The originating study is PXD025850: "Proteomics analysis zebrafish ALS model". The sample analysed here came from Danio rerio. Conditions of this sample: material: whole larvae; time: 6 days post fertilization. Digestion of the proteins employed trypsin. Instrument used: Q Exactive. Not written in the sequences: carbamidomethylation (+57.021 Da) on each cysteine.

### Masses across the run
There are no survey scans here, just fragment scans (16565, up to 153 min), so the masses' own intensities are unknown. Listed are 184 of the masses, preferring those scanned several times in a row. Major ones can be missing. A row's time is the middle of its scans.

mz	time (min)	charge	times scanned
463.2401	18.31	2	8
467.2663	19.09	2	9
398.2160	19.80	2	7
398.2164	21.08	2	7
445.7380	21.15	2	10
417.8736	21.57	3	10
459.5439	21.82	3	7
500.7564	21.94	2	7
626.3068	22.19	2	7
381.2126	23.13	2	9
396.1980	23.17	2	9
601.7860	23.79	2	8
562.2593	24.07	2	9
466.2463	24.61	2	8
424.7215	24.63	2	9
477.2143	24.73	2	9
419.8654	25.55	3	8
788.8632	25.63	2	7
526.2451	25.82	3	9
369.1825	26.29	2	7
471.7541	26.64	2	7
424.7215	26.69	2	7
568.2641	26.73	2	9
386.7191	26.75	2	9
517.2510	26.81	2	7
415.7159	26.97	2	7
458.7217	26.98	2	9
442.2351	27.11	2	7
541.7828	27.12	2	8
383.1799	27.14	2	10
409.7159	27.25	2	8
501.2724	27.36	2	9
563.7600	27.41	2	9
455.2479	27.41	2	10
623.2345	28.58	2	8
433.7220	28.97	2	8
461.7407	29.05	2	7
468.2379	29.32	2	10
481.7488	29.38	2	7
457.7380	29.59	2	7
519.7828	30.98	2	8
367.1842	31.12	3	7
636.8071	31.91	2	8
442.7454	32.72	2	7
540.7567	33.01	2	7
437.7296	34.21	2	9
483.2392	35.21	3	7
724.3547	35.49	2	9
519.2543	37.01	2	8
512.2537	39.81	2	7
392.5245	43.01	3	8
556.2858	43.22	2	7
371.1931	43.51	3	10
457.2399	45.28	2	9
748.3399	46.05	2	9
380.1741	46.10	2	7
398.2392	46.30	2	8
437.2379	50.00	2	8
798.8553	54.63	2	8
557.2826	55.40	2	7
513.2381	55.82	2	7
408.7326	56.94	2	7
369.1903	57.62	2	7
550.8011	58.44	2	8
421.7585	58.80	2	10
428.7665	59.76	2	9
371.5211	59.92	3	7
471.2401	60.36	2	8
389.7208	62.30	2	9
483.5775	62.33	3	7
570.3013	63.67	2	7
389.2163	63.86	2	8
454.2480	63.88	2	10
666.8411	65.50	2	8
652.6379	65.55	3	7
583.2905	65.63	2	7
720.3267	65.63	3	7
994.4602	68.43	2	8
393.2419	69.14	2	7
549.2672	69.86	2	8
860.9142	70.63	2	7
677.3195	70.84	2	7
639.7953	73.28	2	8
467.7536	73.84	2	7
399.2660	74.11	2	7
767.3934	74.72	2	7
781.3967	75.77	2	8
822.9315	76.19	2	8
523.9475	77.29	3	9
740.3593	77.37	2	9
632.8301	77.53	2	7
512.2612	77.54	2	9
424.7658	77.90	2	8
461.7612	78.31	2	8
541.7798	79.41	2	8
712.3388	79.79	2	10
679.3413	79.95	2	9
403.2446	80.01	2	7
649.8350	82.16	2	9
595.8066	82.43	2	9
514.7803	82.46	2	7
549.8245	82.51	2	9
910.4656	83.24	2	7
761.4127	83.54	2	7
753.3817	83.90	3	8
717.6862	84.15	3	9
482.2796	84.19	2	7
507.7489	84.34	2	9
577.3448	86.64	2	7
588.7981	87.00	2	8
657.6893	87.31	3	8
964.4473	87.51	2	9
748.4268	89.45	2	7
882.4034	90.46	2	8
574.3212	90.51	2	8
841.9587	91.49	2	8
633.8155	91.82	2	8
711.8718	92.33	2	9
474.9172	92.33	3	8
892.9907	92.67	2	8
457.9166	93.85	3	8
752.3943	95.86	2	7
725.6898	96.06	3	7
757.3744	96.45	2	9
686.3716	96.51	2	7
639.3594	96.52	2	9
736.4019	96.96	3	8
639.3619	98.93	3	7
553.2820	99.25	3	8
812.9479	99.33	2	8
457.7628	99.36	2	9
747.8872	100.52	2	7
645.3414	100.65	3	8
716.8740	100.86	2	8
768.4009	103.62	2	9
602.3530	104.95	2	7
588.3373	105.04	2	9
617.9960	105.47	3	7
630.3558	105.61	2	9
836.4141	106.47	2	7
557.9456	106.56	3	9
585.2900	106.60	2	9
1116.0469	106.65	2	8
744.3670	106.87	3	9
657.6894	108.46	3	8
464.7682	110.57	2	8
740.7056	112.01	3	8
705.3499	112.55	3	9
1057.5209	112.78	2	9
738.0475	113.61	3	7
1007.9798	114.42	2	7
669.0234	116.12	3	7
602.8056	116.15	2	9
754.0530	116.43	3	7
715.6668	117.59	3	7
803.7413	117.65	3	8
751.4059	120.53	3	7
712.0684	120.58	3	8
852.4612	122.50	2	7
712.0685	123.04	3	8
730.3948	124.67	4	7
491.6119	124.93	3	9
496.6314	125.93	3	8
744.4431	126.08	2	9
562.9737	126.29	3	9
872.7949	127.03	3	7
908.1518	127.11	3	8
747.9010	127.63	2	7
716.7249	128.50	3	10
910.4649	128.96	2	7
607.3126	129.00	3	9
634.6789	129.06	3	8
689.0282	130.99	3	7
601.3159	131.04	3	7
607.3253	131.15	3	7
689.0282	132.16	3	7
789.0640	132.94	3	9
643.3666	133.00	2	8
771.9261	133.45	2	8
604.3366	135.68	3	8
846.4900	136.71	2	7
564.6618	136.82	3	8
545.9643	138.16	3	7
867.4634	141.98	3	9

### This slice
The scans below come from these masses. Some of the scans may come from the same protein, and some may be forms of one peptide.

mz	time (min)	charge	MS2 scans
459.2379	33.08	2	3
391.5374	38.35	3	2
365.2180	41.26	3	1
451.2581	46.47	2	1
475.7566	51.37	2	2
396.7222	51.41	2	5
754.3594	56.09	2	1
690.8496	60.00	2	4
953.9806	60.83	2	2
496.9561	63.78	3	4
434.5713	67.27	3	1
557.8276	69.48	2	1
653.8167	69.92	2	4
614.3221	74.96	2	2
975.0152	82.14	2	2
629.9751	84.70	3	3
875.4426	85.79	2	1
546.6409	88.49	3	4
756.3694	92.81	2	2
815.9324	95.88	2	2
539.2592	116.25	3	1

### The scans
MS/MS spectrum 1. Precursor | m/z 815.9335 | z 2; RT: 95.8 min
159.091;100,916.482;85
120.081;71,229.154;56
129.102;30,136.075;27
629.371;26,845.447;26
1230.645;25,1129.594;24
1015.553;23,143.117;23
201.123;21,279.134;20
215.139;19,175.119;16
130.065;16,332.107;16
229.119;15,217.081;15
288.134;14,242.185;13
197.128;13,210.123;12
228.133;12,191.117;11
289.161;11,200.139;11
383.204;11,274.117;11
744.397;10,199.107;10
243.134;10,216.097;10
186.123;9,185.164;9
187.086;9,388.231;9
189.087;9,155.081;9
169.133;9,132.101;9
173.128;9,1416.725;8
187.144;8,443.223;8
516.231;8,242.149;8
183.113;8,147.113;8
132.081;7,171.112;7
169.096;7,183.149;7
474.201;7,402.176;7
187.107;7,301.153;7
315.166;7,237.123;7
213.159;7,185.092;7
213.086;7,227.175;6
Best hit: LTWTNVATDLQVNR
Certainty: confident
Protein: Titin isoform X1 (ttn.2, A0AC58GHF7)
Annotated peaks: W immonium (159.09) | y(8) (916.48) | y(5) (629.37) | y(7) (845.45) | y(11) (1230.65) | y(10) (1129.59) | y(9) (1015.55) | b(2) (215.14) | y(1) (175.12) | b(2)-H2O (197.13) | y(2) (289.16) | b(3)-H2O (383.20) | y(6) (744.40) | y(3) (388.23) | y(12) (1416.73) | a(2) (187.14) | int WTN (402.18) | int TNV (315.17)

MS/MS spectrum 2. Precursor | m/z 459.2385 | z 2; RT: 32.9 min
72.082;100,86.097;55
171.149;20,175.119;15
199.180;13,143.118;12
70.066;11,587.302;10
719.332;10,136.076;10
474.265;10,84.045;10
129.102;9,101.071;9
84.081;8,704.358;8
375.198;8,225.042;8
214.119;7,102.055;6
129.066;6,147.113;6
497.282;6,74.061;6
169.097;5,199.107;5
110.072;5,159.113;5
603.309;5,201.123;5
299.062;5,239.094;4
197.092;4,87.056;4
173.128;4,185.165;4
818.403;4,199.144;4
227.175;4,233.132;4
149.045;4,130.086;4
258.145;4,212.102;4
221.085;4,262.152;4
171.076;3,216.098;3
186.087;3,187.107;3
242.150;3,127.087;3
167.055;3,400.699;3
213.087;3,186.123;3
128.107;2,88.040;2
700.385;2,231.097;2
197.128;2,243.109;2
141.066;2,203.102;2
Best hit: VNTEVAER
Certainty: confident
Protein: Titin isoform X1 (ttn.2, A0AC58GHF7)
Annotated peaks: V immonium (72.08) | y(1) (175.12) | y(4) (474.27) | E-H2O immonium (84.05) | y(6) (704.36) | y(3) (375.20) | b(2) (214.12) | E immonium (102.06) | T immonium (74.06) | y(5) (603.31) | b(2)-NH3 (197.09) | N immonium (87.06) | y(7) (818.40) | y(7)-H2O²⁺ (400.70) | a(2) (186.12)

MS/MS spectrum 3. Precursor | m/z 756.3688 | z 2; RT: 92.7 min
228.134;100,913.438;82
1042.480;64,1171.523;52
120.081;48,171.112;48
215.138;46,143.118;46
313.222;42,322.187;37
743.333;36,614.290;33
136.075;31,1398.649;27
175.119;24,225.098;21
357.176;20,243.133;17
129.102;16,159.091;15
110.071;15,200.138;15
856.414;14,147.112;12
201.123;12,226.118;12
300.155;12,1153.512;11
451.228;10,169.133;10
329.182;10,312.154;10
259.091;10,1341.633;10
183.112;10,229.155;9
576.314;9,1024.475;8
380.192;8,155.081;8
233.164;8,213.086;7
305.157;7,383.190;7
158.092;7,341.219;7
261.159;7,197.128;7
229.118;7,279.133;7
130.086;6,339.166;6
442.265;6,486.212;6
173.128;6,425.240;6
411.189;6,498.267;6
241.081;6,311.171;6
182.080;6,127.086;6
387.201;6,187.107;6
Best hit: IGGLEEGIEYEFR
Certainty: confident
Protein: Titin isoform X1 (ttn.2, A0AC58GHF7)
Annotated peaks: b(3) (228.13) | y(7) (913.44) | y(8) (1042.48) | y(9) (1171.52) | F immonium (120.08) | b(2) (171.11) | int LE-CO (215.14) | a(2) (143.12) | a(4) (313.22) | y(2) (322.19) | y(5) (743.33) | y(4) (614.29) | Y immonium (136.08) | y(12) (1398.65) | y(1) (175.12) | int GGLE (357.18) | int LE (243.13) | a(3) (200.14) | y(6) (856.41) | int GLE (300.16) | y(9)-H2O (1153.51) | y(3) (451.23) | int EE (259.09) | y(11) (1341.63) | y(8)-H2O (1024.48) | y(2)-NH3 (305.16) | y(1)-NH3 (158.09) | b(4) (341.22) | int EE-H2O (241.08)

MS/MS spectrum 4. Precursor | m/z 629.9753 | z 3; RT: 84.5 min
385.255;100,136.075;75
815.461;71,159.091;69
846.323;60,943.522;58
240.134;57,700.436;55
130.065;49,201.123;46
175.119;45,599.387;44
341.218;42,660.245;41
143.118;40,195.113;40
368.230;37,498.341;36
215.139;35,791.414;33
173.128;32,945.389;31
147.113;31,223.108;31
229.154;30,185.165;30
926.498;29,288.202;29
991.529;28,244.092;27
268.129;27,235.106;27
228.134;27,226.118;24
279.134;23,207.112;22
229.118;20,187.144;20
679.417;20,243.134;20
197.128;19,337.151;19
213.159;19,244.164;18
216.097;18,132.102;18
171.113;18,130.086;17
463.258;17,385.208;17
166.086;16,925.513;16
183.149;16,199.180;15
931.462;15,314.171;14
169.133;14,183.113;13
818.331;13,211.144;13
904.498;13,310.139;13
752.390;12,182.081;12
Best hit: KEGDDDWVQDTTIPLR
Certainty: confident
Protein: Titin isoform X1 (ttn.2, A0AC58GHF7)
Annotated peaks: y(3) (385.26) | y(7) (815.46) | W immonium (159.09) | b(7) (846.32) | y(8) (943.52) | b(2)-H2O (240.13) | y(6) (700.44) | y(1) (175.12) | y(5) (599.39) | b(6) (660.25) | y(3)-NH3 (368.23) | y(4) (498.34) | int TI (215.14) | b(8) (945.39) | y(8)-NH3 (926.50) | y(2) (288.20) | int QD (244.09) | int VQ (228.13) | int TI-CO (187.14) | int TI-H2O (197.13) | int QD-CO (216.10) | y(8)-H2O²⁺ (463.26) | y(8)-H2O (925.51) | int IP-CO (183.15) | a(7) (818.33) | int IP (211.14)

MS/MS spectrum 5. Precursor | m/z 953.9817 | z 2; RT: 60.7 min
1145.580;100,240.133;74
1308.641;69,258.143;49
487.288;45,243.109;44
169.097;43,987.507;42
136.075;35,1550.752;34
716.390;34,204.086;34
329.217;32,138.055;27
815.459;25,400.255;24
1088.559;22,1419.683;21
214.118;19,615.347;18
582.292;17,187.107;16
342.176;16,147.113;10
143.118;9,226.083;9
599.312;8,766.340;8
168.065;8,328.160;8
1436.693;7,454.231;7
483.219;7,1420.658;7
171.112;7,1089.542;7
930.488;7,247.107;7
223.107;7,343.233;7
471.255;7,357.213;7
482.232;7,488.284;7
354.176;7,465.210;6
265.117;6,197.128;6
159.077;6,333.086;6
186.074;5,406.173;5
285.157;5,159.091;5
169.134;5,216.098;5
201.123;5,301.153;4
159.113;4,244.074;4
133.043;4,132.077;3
Best hit: VSAVNQYGTGDVTQSGPVK
Certainty: confident
Protein: Titin isoform X1 (ttn.2, A0AC58GHF7)
Annotated peaks: y(12) (1145.58) | b(3)-H2O (240.13) | y(13) (1308.64) | b(3) (258.14) | y(5) (487.29) | int NQ (243.11) | b(2)-H2O (169.10) | y(10) (987.51) | Y immonium (136.08) | y(15) (1550.75) | y(7) (716.39) | a(4) (329.22) | y(8) (815.46) | y(4) (400.26) | y(11) (1088.56) | y(14)-NH3 (1419.68) | int VN (214.12) | y(6) (615.35) | b(6)-NH3 (582.29) | b(2) (187.11) | int VNQ (342.18) | y(1) (147.11) | int AV-CO (143.12) | b(6) (599.31) | y(14) (1436.69) | b(5)-NH3 (454.23) | b(14) (1420.66) | int AV (171.11) | y(9) (930.49) | y(3) (343.23) | b(5) (471.26) | b(4) (357.21) | int PV (197.13) | int SA (159.08) | int NQY (406.17) | int AVN (285.16) | int PV-CO (169.13) | int QS (216.10) | int VT (201.12) | a(2) (159.11)

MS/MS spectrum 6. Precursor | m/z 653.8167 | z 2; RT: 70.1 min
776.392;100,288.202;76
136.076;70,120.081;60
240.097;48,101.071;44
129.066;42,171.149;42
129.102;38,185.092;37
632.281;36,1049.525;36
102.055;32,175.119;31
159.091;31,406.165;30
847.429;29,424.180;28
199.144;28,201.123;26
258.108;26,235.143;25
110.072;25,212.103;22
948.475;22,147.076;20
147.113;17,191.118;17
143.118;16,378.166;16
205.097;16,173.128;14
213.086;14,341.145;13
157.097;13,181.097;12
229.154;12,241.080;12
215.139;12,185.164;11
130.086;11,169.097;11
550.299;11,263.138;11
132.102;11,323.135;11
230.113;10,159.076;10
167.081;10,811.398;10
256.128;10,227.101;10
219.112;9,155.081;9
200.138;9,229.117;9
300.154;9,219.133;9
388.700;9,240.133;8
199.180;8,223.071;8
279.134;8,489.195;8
Best hit: EQTTAPEFDLR
Certainty: confident
Protein: Titin isoform X1 (ttn.2, A0AC58GHF7)
Annotated peaks: y(6) (776.39) | y(2) (288.20) | F immonium (120.08) | b(2)-H2O (240.10) | Q immonium (101.07) | y(9) (1049.53) | a(1) (102.06) | y(1) (175.12) | y(7) (847.43) | b(2) (258.11) | y(8) (948.48) | b(3)-H2O (341.15) | b(2)-NH3 (241.08) | y(4) (550.30) | a(2) (230.11) | y(6)²⁺ (388.70) | int PEFD (489.20)

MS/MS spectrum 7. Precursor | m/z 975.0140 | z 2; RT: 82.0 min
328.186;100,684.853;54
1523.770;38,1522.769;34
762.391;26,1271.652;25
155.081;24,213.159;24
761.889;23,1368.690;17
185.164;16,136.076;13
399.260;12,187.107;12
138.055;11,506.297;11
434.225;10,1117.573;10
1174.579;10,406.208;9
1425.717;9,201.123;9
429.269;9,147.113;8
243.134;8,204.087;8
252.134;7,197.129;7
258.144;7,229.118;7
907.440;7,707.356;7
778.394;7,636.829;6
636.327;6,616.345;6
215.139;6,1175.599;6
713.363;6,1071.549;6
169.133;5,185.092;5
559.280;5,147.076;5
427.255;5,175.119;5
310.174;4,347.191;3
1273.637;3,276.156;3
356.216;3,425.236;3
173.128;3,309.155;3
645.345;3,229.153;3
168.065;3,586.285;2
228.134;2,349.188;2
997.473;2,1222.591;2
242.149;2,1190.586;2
Best hit: VLDVPGPPGPIEASSVSAEK
Certainty: confident
Protein: Titin isoform X1 (ttn.2, A0AC58GHF7)
Annotated peaks: b(3) (328.19) | y(14)²⁺ (684.85) | y(16) 13C (1523.77) | y(16) (1522.77) | y(16)²⁺ 13C (762.39) | y(13) (1271.65) | int PG (155.08) | b(2) (213.16) | y(16)²⁺ (761.89) | y(14) (1368.69) | a(2) (185.16) | a(4) (399.26) | int SV (187.11) | b(5)-H2O (506.30) | y(4) (434.23) | y(11) (1117.57) | int PGPPG (406.21) | y(15) (1425.72) | int LD-CO (201.12) | y(1) (147.11) | int IE (243.13) | int PGP (252.13) | int VP (197.13) | y(2)-H2O (258.14) | int LD (229.12) | y(9) (907.44) | y(7) (707.36) | y(8) (778.39) | y(13)²⁺ 13C (636.83) | y(13)²⁺ (636.33) | int IE-CO (215.14) | y(15)²⁺ (713.36) | int VP-CO (169.13) | b(4) (427.26) | b(3)-H2O (310.17) | y(3) (347.19) | y(2) (276.16) | int LDVP (425.24) | int GPPG (309.16) | int PGPP (349.19)

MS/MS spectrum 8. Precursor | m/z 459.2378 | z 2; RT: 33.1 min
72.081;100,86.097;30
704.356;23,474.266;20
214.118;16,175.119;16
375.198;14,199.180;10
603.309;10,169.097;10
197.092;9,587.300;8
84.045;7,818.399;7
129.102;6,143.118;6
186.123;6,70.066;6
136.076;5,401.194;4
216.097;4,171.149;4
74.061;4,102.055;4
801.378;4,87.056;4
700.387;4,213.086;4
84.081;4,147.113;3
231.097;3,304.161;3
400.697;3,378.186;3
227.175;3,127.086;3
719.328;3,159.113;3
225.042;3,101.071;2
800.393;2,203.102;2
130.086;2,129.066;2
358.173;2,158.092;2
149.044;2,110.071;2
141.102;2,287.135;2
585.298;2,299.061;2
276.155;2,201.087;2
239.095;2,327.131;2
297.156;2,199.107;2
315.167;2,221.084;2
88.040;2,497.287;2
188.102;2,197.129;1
The same precursor as scan 2 and at about the same time. The peaks in common include that scan's b(2), y(1), y(3), y(4), y(5), y(6) and y(7).
Best hit: VNTEVAER
Certainty: confident
Protein: Titin isoform X1 (ttn.2, A0AC58GHF7)
Annotated peaks: V immonium (72.08) | y(6) (704.36) | y(4) (474.27) | b(2) (214.12) | y(1) (175.12) | y(3) (375.20) | y(5) (603.31) | b(2)-NH3 (197.09) | E-H2O immonium (84.05) | y(7) (818.40) | a(2) (186.12) | y(7)-NH3²⁺ (401.19) | int NT (216.10) | T immonium (74.06) | E immonium (102.06) | y(7)-NH3 (801.38) | N immonium (87.06) | int TE-H2O (213.09) | int TE (231.10) | y(2) (304.16) | y(7)-H2O²⁺ (400.70) | y(7)-H2O (800.39) | int TE-CO (203.10) | y(3)-NH3 (358.17) | y(1)-NH3 (158.09) | y(2)-NH3 (287.14) | y(5)-H2O (585.30) | int AE (201.09) | b(3)-H2O (297.16) | b(3) (315.17) | int NT-CO (188.10)

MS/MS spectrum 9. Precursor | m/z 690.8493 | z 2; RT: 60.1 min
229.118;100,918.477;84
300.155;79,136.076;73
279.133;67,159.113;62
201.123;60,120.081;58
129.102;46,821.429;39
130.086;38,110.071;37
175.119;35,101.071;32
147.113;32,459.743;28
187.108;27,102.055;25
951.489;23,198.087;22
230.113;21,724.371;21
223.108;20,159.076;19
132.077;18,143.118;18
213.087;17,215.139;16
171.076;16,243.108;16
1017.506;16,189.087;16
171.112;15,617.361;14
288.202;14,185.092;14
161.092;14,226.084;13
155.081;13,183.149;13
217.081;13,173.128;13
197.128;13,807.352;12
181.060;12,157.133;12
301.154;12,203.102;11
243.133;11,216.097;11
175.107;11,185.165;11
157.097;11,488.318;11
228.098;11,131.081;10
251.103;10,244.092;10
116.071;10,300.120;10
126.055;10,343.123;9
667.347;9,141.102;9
Best hit: DIAYPPGPPSNPR
Certainty: confident
Protein: Titin isoform X1 (ttn.2, A0AC58GHF7)
Annotated peaks: b(2) (229.12) | y(9) (918.48) | b(3) (300.16) | Y immonium (136.08) | a(2) (201.12) | y(8) (821.43) | y(1) (175.12) | y(9)²⁺ (459.74) | y(7) (724.37) | y(6) (667.35)

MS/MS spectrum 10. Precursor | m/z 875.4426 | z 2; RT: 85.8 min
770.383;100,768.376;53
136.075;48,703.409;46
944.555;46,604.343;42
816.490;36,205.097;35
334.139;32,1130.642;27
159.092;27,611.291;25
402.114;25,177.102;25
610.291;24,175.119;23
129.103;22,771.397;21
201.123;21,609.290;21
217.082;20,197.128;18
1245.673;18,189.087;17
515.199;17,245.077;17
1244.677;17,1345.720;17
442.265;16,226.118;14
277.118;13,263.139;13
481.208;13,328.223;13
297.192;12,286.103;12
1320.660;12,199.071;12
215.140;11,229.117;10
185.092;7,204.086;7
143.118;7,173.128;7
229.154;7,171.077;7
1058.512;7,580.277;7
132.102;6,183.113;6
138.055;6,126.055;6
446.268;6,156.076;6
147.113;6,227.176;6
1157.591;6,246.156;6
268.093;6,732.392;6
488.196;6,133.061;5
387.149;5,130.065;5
Best hit: DTSTTNWQIVSATVAR
Certainty: confident
Protein: Titin isoform X1 (ttn.2, A0AC58GHF7)
Annotated peaks: y(7) (703.41) | y(9) (944.56) | y(6) (604.34) | y(8) (816.49) | y(10) (1130.64) | W immonium (159.09) | y(1) (175.12) | b(2) (217.08) | y(11) 13C (1245.67) | a(2) (189.09) | y(11) (1244.68) | y(12) (1345.72) | b(3)-H2O (286.10) | b(2)-H2O (199.07) | y(4) (446.27) | y(2) (246.16) | b(5)-H2O (488.20) | b(4)-H2O (387.15)

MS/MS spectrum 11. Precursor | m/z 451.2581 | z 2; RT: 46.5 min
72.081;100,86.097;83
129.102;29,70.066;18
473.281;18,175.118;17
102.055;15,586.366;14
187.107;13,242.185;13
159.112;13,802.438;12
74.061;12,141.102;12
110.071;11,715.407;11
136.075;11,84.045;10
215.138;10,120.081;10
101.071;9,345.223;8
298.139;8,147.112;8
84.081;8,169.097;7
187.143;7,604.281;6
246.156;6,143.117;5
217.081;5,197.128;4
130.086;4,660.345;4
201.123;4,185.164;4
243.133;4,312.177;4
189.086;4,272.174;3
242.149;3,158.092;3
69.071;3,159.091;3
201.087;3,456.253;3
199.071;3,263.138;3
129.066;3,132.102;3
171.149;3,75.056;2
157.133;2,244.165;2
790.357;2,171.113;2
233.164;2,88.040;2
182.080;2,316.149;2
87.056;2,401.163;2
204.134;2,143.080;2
Best hit: VSEIQVAR
Certainty: confident
Protein: Titin isoform X1 (ttn.2, A0AC58GHF7)
Annotated peaks: V immonium (72.08) | L/I immonium (86.10) | y(4) (473.28) | y(1) (175.12) | E immonium (102.06) | y(5) (586.37) | b(2) (187.11) | a(2) (159.11) | y(7) (802.44) | y(6) (715.41) | E-H2O immonium (84.05) | int EI-CO (215.14) | Q immonium (101.07) | y(3) (345.22) | b(3)-H2O (298.14) | b(2)-H2O (169.10) | y(2) (246.16) | int VA-CO (143.12) | int SE (217.08) | int EI (243.13) | int SE-CO (189.09) | int IQ (242.15) | y(1)-NH3 (158.09) | y(4)-NH3 (456.25) | int SE-H2O (199.07) | int VA (171.11) | b(3) (316.15)

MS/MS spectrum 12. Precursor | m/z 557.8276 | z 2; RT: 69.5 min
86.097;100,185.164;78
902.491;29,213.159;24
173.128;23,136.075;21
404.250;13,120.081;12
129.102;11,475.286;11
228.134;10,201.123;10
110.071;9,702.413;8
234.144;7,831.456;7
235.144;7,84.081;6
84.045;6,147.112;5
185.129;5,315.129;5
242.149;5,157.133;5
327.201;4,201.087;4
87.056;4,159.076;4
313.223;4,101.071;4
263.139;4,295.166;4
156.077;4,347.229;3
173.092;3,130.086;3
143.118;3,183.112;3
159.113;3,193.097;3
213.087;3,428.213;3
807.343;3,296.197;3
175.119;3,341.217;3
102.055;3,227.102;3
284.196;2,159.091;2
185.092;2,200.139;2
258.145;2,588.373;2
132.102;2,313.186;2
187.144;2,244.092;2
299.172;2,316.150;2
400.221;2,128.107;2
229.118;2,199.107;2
Best hit: VIAENLAGLSK
Certainty: confident
Protein: Titin isoform X1 (ttn.2, A0AC58GHF7)
Annotated peaks: L/I immonium (86.10) | a(2) (185.16) | y(9) (902.49) | b(2) (213.16) | int LS-CO (173.13) | y(4) (404.25) | y(1)-H2O (129.10) | y(5) (475.29) | int NL (228.13) | int LS (201.12) | y(7) (702.41) | y(2) (234.14) | y(8) (831.46) | K-NH3 immonium (84.08) | E-H2O immonium (84.05) | y(1) (147.11) | int IA (185.13) | int AEN (315.13) | int LAG (242.15) | int IA-CO (157.13) | int AE (201.09) | N immonium (87.06) | y(3) (347.23) | int AE-CO (173.09) | y(1)-NH3 (130.09) | int LS-H2O (183.11) | int IAEN (428.21) | E immonium (102.06) | b(3) (284.20) | int NL-CO (200.14) | int GLS (258.15) | y(6) (588.37) | int EN (244.09) | int NLA (299.17)

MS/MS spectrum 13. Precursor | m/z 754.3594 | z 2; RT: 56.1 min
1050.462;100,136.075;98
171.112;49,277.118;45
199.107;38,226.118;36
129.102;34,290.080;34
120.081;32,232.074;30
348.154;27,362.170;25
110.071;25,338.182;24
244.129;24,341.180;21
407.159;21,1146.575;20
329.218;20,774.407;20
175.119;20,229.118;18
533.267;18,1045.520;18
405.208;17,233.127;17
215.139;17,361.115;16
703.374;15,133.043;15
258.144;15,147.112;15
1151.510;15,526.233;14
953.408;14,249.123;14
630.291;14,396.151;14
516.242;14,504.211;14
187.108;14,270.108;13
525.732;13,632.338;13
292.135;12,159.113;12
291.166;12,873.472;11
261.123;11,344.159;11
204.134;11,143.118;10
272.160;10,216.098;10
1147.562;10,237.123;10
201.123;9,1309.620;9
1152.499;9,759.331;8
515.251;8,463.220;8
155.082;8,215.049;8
Best hit: VSGLTPGHEYEYR
Certainty: confident
Protein: Titin isoform X1 (ttn.2, A0AC58GHF7)
Annotated peaks: y(8) (1050.46) | Y immonium (136.08) | b(3)-H2O (226.12) | H immonium (110.07) | y(2) (338.18) | b(3) (244.13) | y(1) (175.12) | int SGL (258.14) | y(9) (1151.51) | y(8)²⁺ 13C (526.23) | y(7) (953.41) | y(4) (630.29) | b(2) (187.11) | y(8)²⁺ (525.73) | a(2) (159.11) | int GLT (272.16) | y(5) (759.33)
Likely also present: TPYTGDVAAVQNSGK (2+), giving y(1) (147.11) | b(2) (199.11) | y(2) (204.13) | y(3) (291.17) | b(3) (362.17) | y(4) (405.21) | b(4) (463.22) | y(5) (533.27) | y(6) (632.34) | y(7) (703.37) | y(8) (774.41) | y(9) (873.47) | y(11) (1045.52) | y(12) (1146.58)

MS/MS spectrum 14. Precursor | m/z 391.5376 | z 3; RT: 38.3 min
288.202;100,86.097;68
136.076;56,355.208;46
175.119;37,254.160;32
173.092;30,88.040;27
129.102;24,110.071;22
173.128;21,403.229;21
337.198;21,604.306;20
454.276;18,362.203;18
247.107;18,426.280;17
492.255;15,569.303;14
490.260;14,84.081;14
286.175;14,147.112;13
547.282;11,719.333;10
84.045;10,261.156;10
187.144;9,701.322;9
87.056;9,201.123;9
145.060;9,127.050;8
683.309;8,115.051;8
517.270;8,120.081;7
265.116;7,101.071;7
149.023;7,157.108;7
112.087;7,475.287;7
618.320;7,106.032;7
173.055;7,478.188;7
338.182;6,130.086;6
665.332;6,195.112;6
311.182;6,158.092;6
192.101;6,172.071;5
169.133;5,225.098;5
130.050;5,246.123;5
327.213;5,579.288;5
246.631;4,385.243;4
Best hit: RPTVDGGSDIR
Certainty: confident
Protein: Titin isoform X1 (ttn.2, A0AC58GHF7)
Annotated peaks: y(2) (288.20) | L/I immonium (86.10) | b(3) (355.21) | y(1) (175.12) | b(2) (254.16) | D immonium (88.04) | int TV-CO (173.13) | y(3) (403.23) | b(3)-H2O (337.20) | y(6) (604.31) | b(4) (454.28) | a(4) (426.28) | b(5) (569.30) | y(4) (490.26) | y(5) (547.28) | y(7) (719.33) | y(7)-H2O (701.32) | int GG-CO (87.06) | int TV (201.12) | int GS (145.06) | int GS-H2O (127.05) | int GG (115.05) | y(1)-H2O (157.11) | R-NH3 immonium (112.09) | int DG (173.06) | b(3)-NH3 (338.18) | b(7)-H2O (665.33) | y(1)-NH3 (158.09) | a(3) (327.21)

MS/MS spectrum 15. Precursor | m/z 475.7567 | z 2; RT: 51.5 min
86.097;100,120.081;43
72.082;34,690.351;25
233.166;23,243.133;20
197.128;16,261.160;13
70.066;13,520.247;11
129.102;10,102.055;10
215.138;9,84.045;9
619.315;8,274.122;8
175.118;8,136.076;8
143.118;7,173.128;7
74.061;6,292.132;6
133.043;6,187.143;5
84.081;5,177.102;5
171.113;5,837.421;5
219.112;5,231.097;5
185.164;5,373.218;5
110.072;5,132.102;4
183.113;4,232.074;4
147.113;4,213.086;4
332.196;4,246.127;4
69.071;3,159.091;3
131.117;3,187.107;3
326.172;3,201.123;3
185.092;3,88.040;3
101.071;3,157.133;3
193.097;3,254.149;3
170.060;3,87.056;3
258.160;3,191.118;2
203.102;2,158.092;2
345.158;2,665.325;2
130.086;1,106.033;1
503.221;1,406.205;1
Best hit: IFAVNSSGR
Certainty: confident
Protein: Titin isoform X1 (ttn.2, A0AC58GHF7)
Annotated peaks: L/I immonium (86.10) | F immonium (120.08) | V immonium (72.08) | y(7) (690.35) | a(2) (233.17) | b(2) (261.16) | y(5) (520.25) | y(6) (619.32) | y(1) (175.12) | int AV-CO (143.12) | int AV (171.11) | y(8) (837.42) | int FA (219.11) | b(3) (332.20) | N immonium (87.06) | int FA-CO (191.12) | y(1)-NH3 (158.09) | y(5)-NH3 (503.22) | y(4) (406.21)

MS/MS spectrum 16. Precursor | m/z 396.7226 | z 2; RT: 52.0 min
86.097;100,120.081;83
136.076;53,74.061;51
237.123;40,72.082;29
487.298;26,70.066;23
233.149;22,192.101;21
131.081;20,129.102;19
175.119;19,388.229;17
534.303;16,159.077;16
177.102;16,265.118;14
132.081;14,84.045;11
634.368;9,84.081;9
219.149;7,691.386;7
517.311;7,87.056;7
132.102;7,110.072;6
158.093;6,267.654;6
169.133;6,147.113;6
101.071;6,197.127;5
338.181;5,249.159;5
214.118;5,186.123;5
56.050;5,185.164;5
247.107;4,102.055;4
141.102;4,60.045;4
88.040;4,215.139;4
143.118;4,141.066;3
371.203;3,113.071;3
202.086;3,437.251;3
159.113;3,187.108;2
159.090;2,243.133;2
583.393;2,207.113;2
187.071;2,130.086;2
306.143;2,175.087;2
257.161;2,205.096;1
Best hit: TGFVNVR
Certainty: fairly confident
Protein: Titin isoform X1 (ttn.2, A0AC58GHF7)
Annotated peaks: F immonium (120.08) | a(1) (74.06) | V immonium (72.08) | y(4) (487.30) | a(2) (131.08) | y(1) (175.12) | y(3) (388.23) | b(2) (159.08) | y(5) (634.37) | y(6) (691.39) | N immonium (87.06) | y(1)-NH3 (158.09) | b(2)-H2O (141.07) | y(3)-NH3 (371.20) | b(3) (306.14) | y(2)-NH3 (257.16)

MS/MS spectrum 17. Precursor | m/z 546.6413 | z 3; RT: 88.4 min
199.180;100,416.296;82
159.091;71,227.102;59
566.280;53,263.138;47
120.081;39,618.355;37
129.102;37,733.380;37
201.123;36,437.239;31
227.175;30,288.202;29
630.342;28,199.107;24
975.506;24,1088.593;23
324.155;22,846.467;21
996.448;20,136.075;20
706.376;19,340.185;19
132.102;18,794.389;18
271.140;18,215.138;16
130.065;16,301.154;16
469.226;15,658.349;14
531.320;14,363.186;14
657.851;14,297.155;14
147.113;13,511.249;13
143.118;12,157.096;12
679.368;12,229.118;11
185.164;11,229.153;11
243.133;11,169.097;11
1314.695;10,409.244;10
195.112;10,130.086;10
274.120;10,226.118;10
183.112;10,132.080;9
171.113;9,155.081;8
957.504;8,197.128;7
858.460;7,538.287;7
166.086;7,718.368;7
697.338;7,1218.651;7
Best hit: LLPPEIELDSDLRK
Certainty: confident
Protein: Titin isoform X1 (ttn.2, A0AC58GHF7)
Annotated peaks: a(2) (199.18) | y(3) (416.30) | int PPEIE (566.28) | y(5) (618.36) | y(1)-H2O (129.10) | y(6) (733.38) | int LPPE (437.24) | b(2) (227.18) | y(8) (975.51) | y(9) (1088.59) | int PPE (324.16) | y(7) (846.47) | y(12)²⁺ (706.38) | int PEI (340.19) | int PEIE (469.23) | y(11)²⁺ 13C (658.35) | y(4) (531.32) | y(11)²⁺ (657.85) | y(1) (147.11) | int PPEIEL (679.37) | y(11) (1314.70) | y(1)-NH3 (130.09) | y(8)-H2O (957.50) | int PEIELD (697.34)

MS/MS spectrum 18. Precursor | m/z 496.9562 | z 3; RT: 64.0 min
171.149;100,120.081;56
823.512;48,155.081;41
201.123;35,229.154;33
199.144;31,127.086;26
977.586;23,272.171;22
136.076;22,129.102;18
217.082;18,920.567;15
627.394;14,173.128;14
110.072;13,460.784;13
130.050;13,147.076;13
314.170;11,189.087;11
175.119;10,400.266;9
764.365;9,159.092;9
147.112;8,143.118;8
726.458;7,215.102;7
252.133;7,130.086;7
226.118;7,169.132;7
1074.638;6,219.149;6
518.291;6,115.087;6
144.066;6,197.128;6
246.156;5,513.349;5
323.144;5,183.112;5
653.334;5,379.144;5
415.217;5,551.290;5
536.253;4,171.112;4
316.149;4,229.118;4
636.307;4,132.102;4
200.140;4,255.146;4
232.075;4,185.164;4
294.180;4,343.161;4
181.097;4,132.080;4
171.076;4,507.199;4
Best hit: VVDTPGPPVNLKPR
Certainty: confident
Protein: Titin isoform X1 (ttn.2, A0AC58GHF7)
Annotated peaks: a(2) (171.15) | y(7) (823.51) | b(2) (199.14) | y(9) (977.59) | y(2) (272.17) | y(8) (920.57) | y(5) (627.39) | y(8)²⁺ (460.78) | b(3) (314.17) | y(1) (175.12) | y(3) (400.27) | y(6) (726.46) | int PGP (252.13) | y(10) (1074.64) | y(4) (513.35) | b(4) (415.22) | int VDT (316.15) | y(2)-NH3 (255.15) | int PPV (294.18)

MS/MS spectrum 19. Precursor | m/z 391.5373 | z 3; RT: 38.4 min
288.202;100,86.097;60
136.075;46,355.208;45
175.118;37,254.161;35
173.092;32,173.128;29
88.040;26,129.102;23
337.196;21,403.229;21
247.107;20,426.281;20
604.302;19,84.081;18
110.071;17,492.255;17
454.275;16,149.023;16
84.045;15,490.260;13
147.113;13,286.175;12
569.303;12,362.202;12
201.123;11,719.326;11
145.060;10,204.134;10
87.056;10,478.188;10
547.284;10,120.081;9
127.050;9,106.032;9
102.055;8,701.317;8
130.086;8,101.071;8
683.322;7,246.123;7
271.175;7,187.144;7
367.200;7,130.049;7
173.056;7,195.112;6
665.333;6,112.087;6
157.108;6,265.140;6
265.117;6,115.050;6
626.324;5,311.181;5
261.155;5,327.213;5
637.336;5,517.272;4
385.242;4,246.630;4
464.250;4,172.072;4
The same precursor as scan 14 and at about the same time. Shared peaks include that scan's b(5), y(1), y(2), y(3), y(4), y(5), y(6) and y(7).
Best hit: RPTVDGGSDIR
Certainty: confident
Protein: Titin isoform X1 (ttn.2, A0AC58GHF7)
Annotated peaks: y(2) (288.20) | L/I immonium (86.10) | b(3) (355.21) | y(1) (175.12) | b(2) (254.16) | int TV-CO (173.13) | D immonium (88.04) | b(3)-H2O (337.20) | y(3) (403.23) | a(4) (426.28) | y(6) (604.30) | b(4) (454.28) | y(4) (490.26) | b(5) (569.30) | int TV (201.12) | y(7) (719.33) | int GS (145.06) | int GG-CO (87.06) | y(5) (547.28) | int GS-H2O (127.05) | y(7)-H2O (701.32) | y(2)-NH3 (271.18) | int DG (173.06) | b(7)-H2O (665.33) | R-NH3 immonium (112.09) | y(1)-H2O (157.11) | y(5)-H2O²⁺ (265.14) | int GG (115.05) | b(6) (626.32) | a(3) (327.21)

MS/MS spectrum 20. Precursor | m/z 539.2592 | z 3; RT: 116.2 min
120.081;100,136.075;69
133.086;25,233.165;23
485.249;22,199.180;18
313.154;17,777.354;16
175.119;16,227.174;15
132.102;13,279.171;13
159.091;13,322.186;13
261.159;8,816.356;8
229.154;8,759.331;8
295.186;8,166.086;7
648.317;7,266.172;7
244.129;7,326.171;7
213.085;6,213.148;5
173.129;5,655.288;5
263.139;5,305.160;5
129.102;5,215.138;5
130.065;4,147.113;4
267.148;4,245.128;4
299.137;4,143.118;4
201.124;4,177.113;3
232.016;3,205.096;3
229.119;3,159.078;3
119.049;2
Best hit: IPDLEEAAEYYFR
Certainty: confident
Protein: Titin isoform X1 (ttn.2, A0AC58GHF7)
Annotated peaks: F immonium (120.08) | Y immonium (136.08) | y(3) (485.25) | y(5) (777.35) | y(1) (175.12) | y(2) (322.19) | y(4) (648.32) | b(3) (326.17) | int PD (213.09) | int PDLEEA (655.29) | y(2)-NH3 (305.16) | int DL-CO (201.12) | int DL (229.12)

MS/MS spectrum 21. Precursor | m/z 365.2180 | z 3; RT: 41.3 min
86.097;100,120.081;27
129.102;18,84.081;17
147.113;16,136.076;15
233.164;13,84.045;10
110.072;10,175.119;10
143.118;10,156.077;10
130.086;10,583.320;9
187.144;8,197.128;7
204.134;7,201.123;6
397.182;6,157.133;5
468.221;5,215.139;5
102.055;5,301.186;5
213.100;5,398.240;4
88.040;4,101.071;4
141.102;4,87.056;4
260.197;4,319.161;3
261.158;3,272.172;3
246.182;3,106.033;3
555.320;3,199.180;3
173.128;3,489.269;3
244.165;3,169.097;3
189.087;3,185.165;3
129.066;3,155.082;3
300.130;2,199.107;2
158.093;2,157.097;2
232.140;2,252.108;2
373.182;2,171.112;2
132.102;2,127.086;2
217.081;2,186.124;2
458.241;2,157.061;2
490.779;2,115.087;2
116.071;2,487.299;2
Best hit: ISERPLPPGK
Certainty: fairly confident
Protein: Titin isoform X1 (ttn.2, A0AC58GHF7)
Annotated peaks: L/I immonium (86.10) | y(1)-H2O (129.10) | K-NH3 immonium (84.08) | y(1) (147.11) | E-H2O immonium (84.05) | y(1)-NH3 (130.09) | b(5) (583.32) | y(2) (204.13) | b(2) (201.12) | E immonium (102.06) | y(3) (301.19) | y(4) (398.24) | a(5) (555.32) | a(2) (173.13) | int SER (373.18) | y(2)-H2O (186.12) | y(9)²⁺ (490.78)

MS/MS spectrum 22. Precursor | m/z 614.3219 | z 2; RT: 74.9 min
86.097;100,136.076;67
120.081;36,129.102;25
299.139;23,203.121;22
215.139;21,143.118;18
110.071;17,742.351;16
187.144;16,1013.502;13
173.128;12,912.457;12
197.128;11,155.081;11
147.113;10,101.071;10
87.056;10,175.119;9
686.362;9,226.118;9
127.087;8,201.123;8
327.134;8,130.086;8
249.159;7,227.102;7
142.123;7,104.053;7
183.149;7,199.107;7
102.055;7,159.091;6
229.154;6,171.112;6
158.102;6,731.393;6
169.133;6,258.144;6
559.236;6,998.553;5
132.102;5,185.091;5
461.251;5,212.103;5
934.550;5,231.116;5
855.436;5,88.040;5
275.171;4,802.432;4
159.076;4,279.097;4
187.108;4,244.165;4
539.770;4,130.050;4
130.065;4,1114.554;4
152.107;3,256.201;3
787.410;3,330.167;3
Best hit: LTTGIEYQFR
Certainty: confident
Protein: Titin isoform X1 (ttn.2, A0AC58GHF7)
Annotated peaks: L/I immonium (86.10) | Y immonium (136.08) | F immonium (120.08) | b(2) (215.14) | int GI-CO (143.12) | y(5) (742.35) | a(2) (187.14) | y(8) (1013.50) | y(7) (912.46) | b(2)-H2O (197.13) | Q immonium (101.07) | y(1) (175.12) | E immonium (102.06) | int GI (171.11) | y(6) (855.44) | int TG (159.08) | y(9) (1114.55)

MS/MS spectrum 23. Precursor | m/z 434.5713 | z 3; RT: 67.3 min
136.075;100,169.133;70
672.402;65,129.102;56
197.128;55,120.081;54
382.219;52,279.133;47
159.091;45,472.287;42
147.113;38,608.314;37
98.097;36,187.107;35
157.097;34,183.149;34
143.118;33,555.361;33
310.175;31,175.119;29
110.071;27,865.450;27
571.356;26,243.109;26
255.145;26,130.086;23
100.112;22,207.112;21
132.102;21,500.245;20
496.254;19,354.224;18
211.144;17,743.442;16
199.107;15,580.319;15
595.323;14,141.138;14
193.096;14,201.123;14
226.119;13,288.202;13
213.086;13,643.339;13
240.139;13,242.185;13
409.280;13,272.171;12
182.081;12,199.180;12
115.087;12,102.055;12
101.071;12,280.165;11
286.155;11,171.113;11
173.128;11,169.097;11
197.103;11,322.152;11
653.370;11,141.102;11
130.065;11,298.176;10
Best hit: GRPAPEVVWYK
Certainty: confident
Protein: Titin isoform X1 (ttn.2, A0AC58GHF7)
Annotated peaks: Y immonium (136.08) | y(1)-H2O (129.10) | b(4) (382.22) | W immonium (159.09) | y(1) (147.11) | b(6) (608.31) | y(2) (310.18) | y(1)-NH3 (130.09) | y(3) (496.25) | a(4) (354.22) | a(6) (580.32) | y(4) (595.32) | b(5)²⁺ (240.14) | E immonium (102.06) | b(2)-NH3 (197.10)

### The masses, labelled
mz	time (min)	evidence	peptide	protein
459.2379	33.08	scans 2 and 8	VNTEVAER	ttn.2
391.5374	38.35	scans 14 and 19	RPTVDGGSDIR	ttn.2
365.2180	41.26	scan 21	ISERPLPPGK	ttn.2
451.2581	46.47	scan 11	VSEIQVAR	ttn.2
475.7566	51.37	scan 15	IFAVNSSGR	ttn.2
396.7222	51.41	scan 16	TGFVNVR	ttn.2
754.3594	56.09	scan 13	VSGLTPGHEYEYR	ttn.2
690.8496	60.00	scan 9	DIAYPPGPPSNPR	ttn.2
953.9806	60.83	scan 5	VSAVNQYGTGDVTQSGPVK	ttn.2
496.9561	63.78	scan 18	VVDTPGPPVNLKPR	ttn.2
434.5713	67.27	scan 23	GRPAPEVVWYK	ttn.2
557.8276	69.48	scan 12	VIAENLAGLSK	ttn.2
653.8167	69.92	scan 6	EQTTAPEFDLR	ttn.2
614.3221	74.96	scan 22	LTTGIEYQFR	ttn.2
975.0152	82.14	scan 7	VLDVPGPPGPIEASSVSAEK	ttn.2
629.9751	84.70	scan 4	KEGDDDWVQDTTIPLR	ttn.2
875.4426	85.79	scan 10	DTSTTNWQIVSATVAR	ttn.2
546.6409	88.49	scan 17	LLPPEIELDSDLRK	ttn.2
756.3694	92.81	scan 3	IGGLEEGIEYEFR	ttn.2
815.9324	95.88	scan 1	LTWTNVATDLQVNR	ttn.2
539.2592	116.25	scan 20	IPDLEEAAEYYFR	ttn.2

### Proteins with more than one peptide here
- Scans 1, 2, 3, 4, 5, 6, 7, 8, 9, 10, 11, 12, 13, 14, 15, 16, 17, 18, 19, 20, 21, 22 and 23: 21 peptides of Titin isoform X1 (ttn.2, A0AC58GHF7). These scans cover residues 19168-19187, 19245-19263, 19293-19303, 19367-19379, 19412-19427, 19501-19511, 19556-19576, 19627-19639, 19736-19744, 19757-19767, 19922-19931, 20032-20042, 20299-20312, 20415-20427, 20554-20567, 20744-20753, 20893-20900, 20981-20996, 21101-21113 and 21128-21135 of its 31820 residues.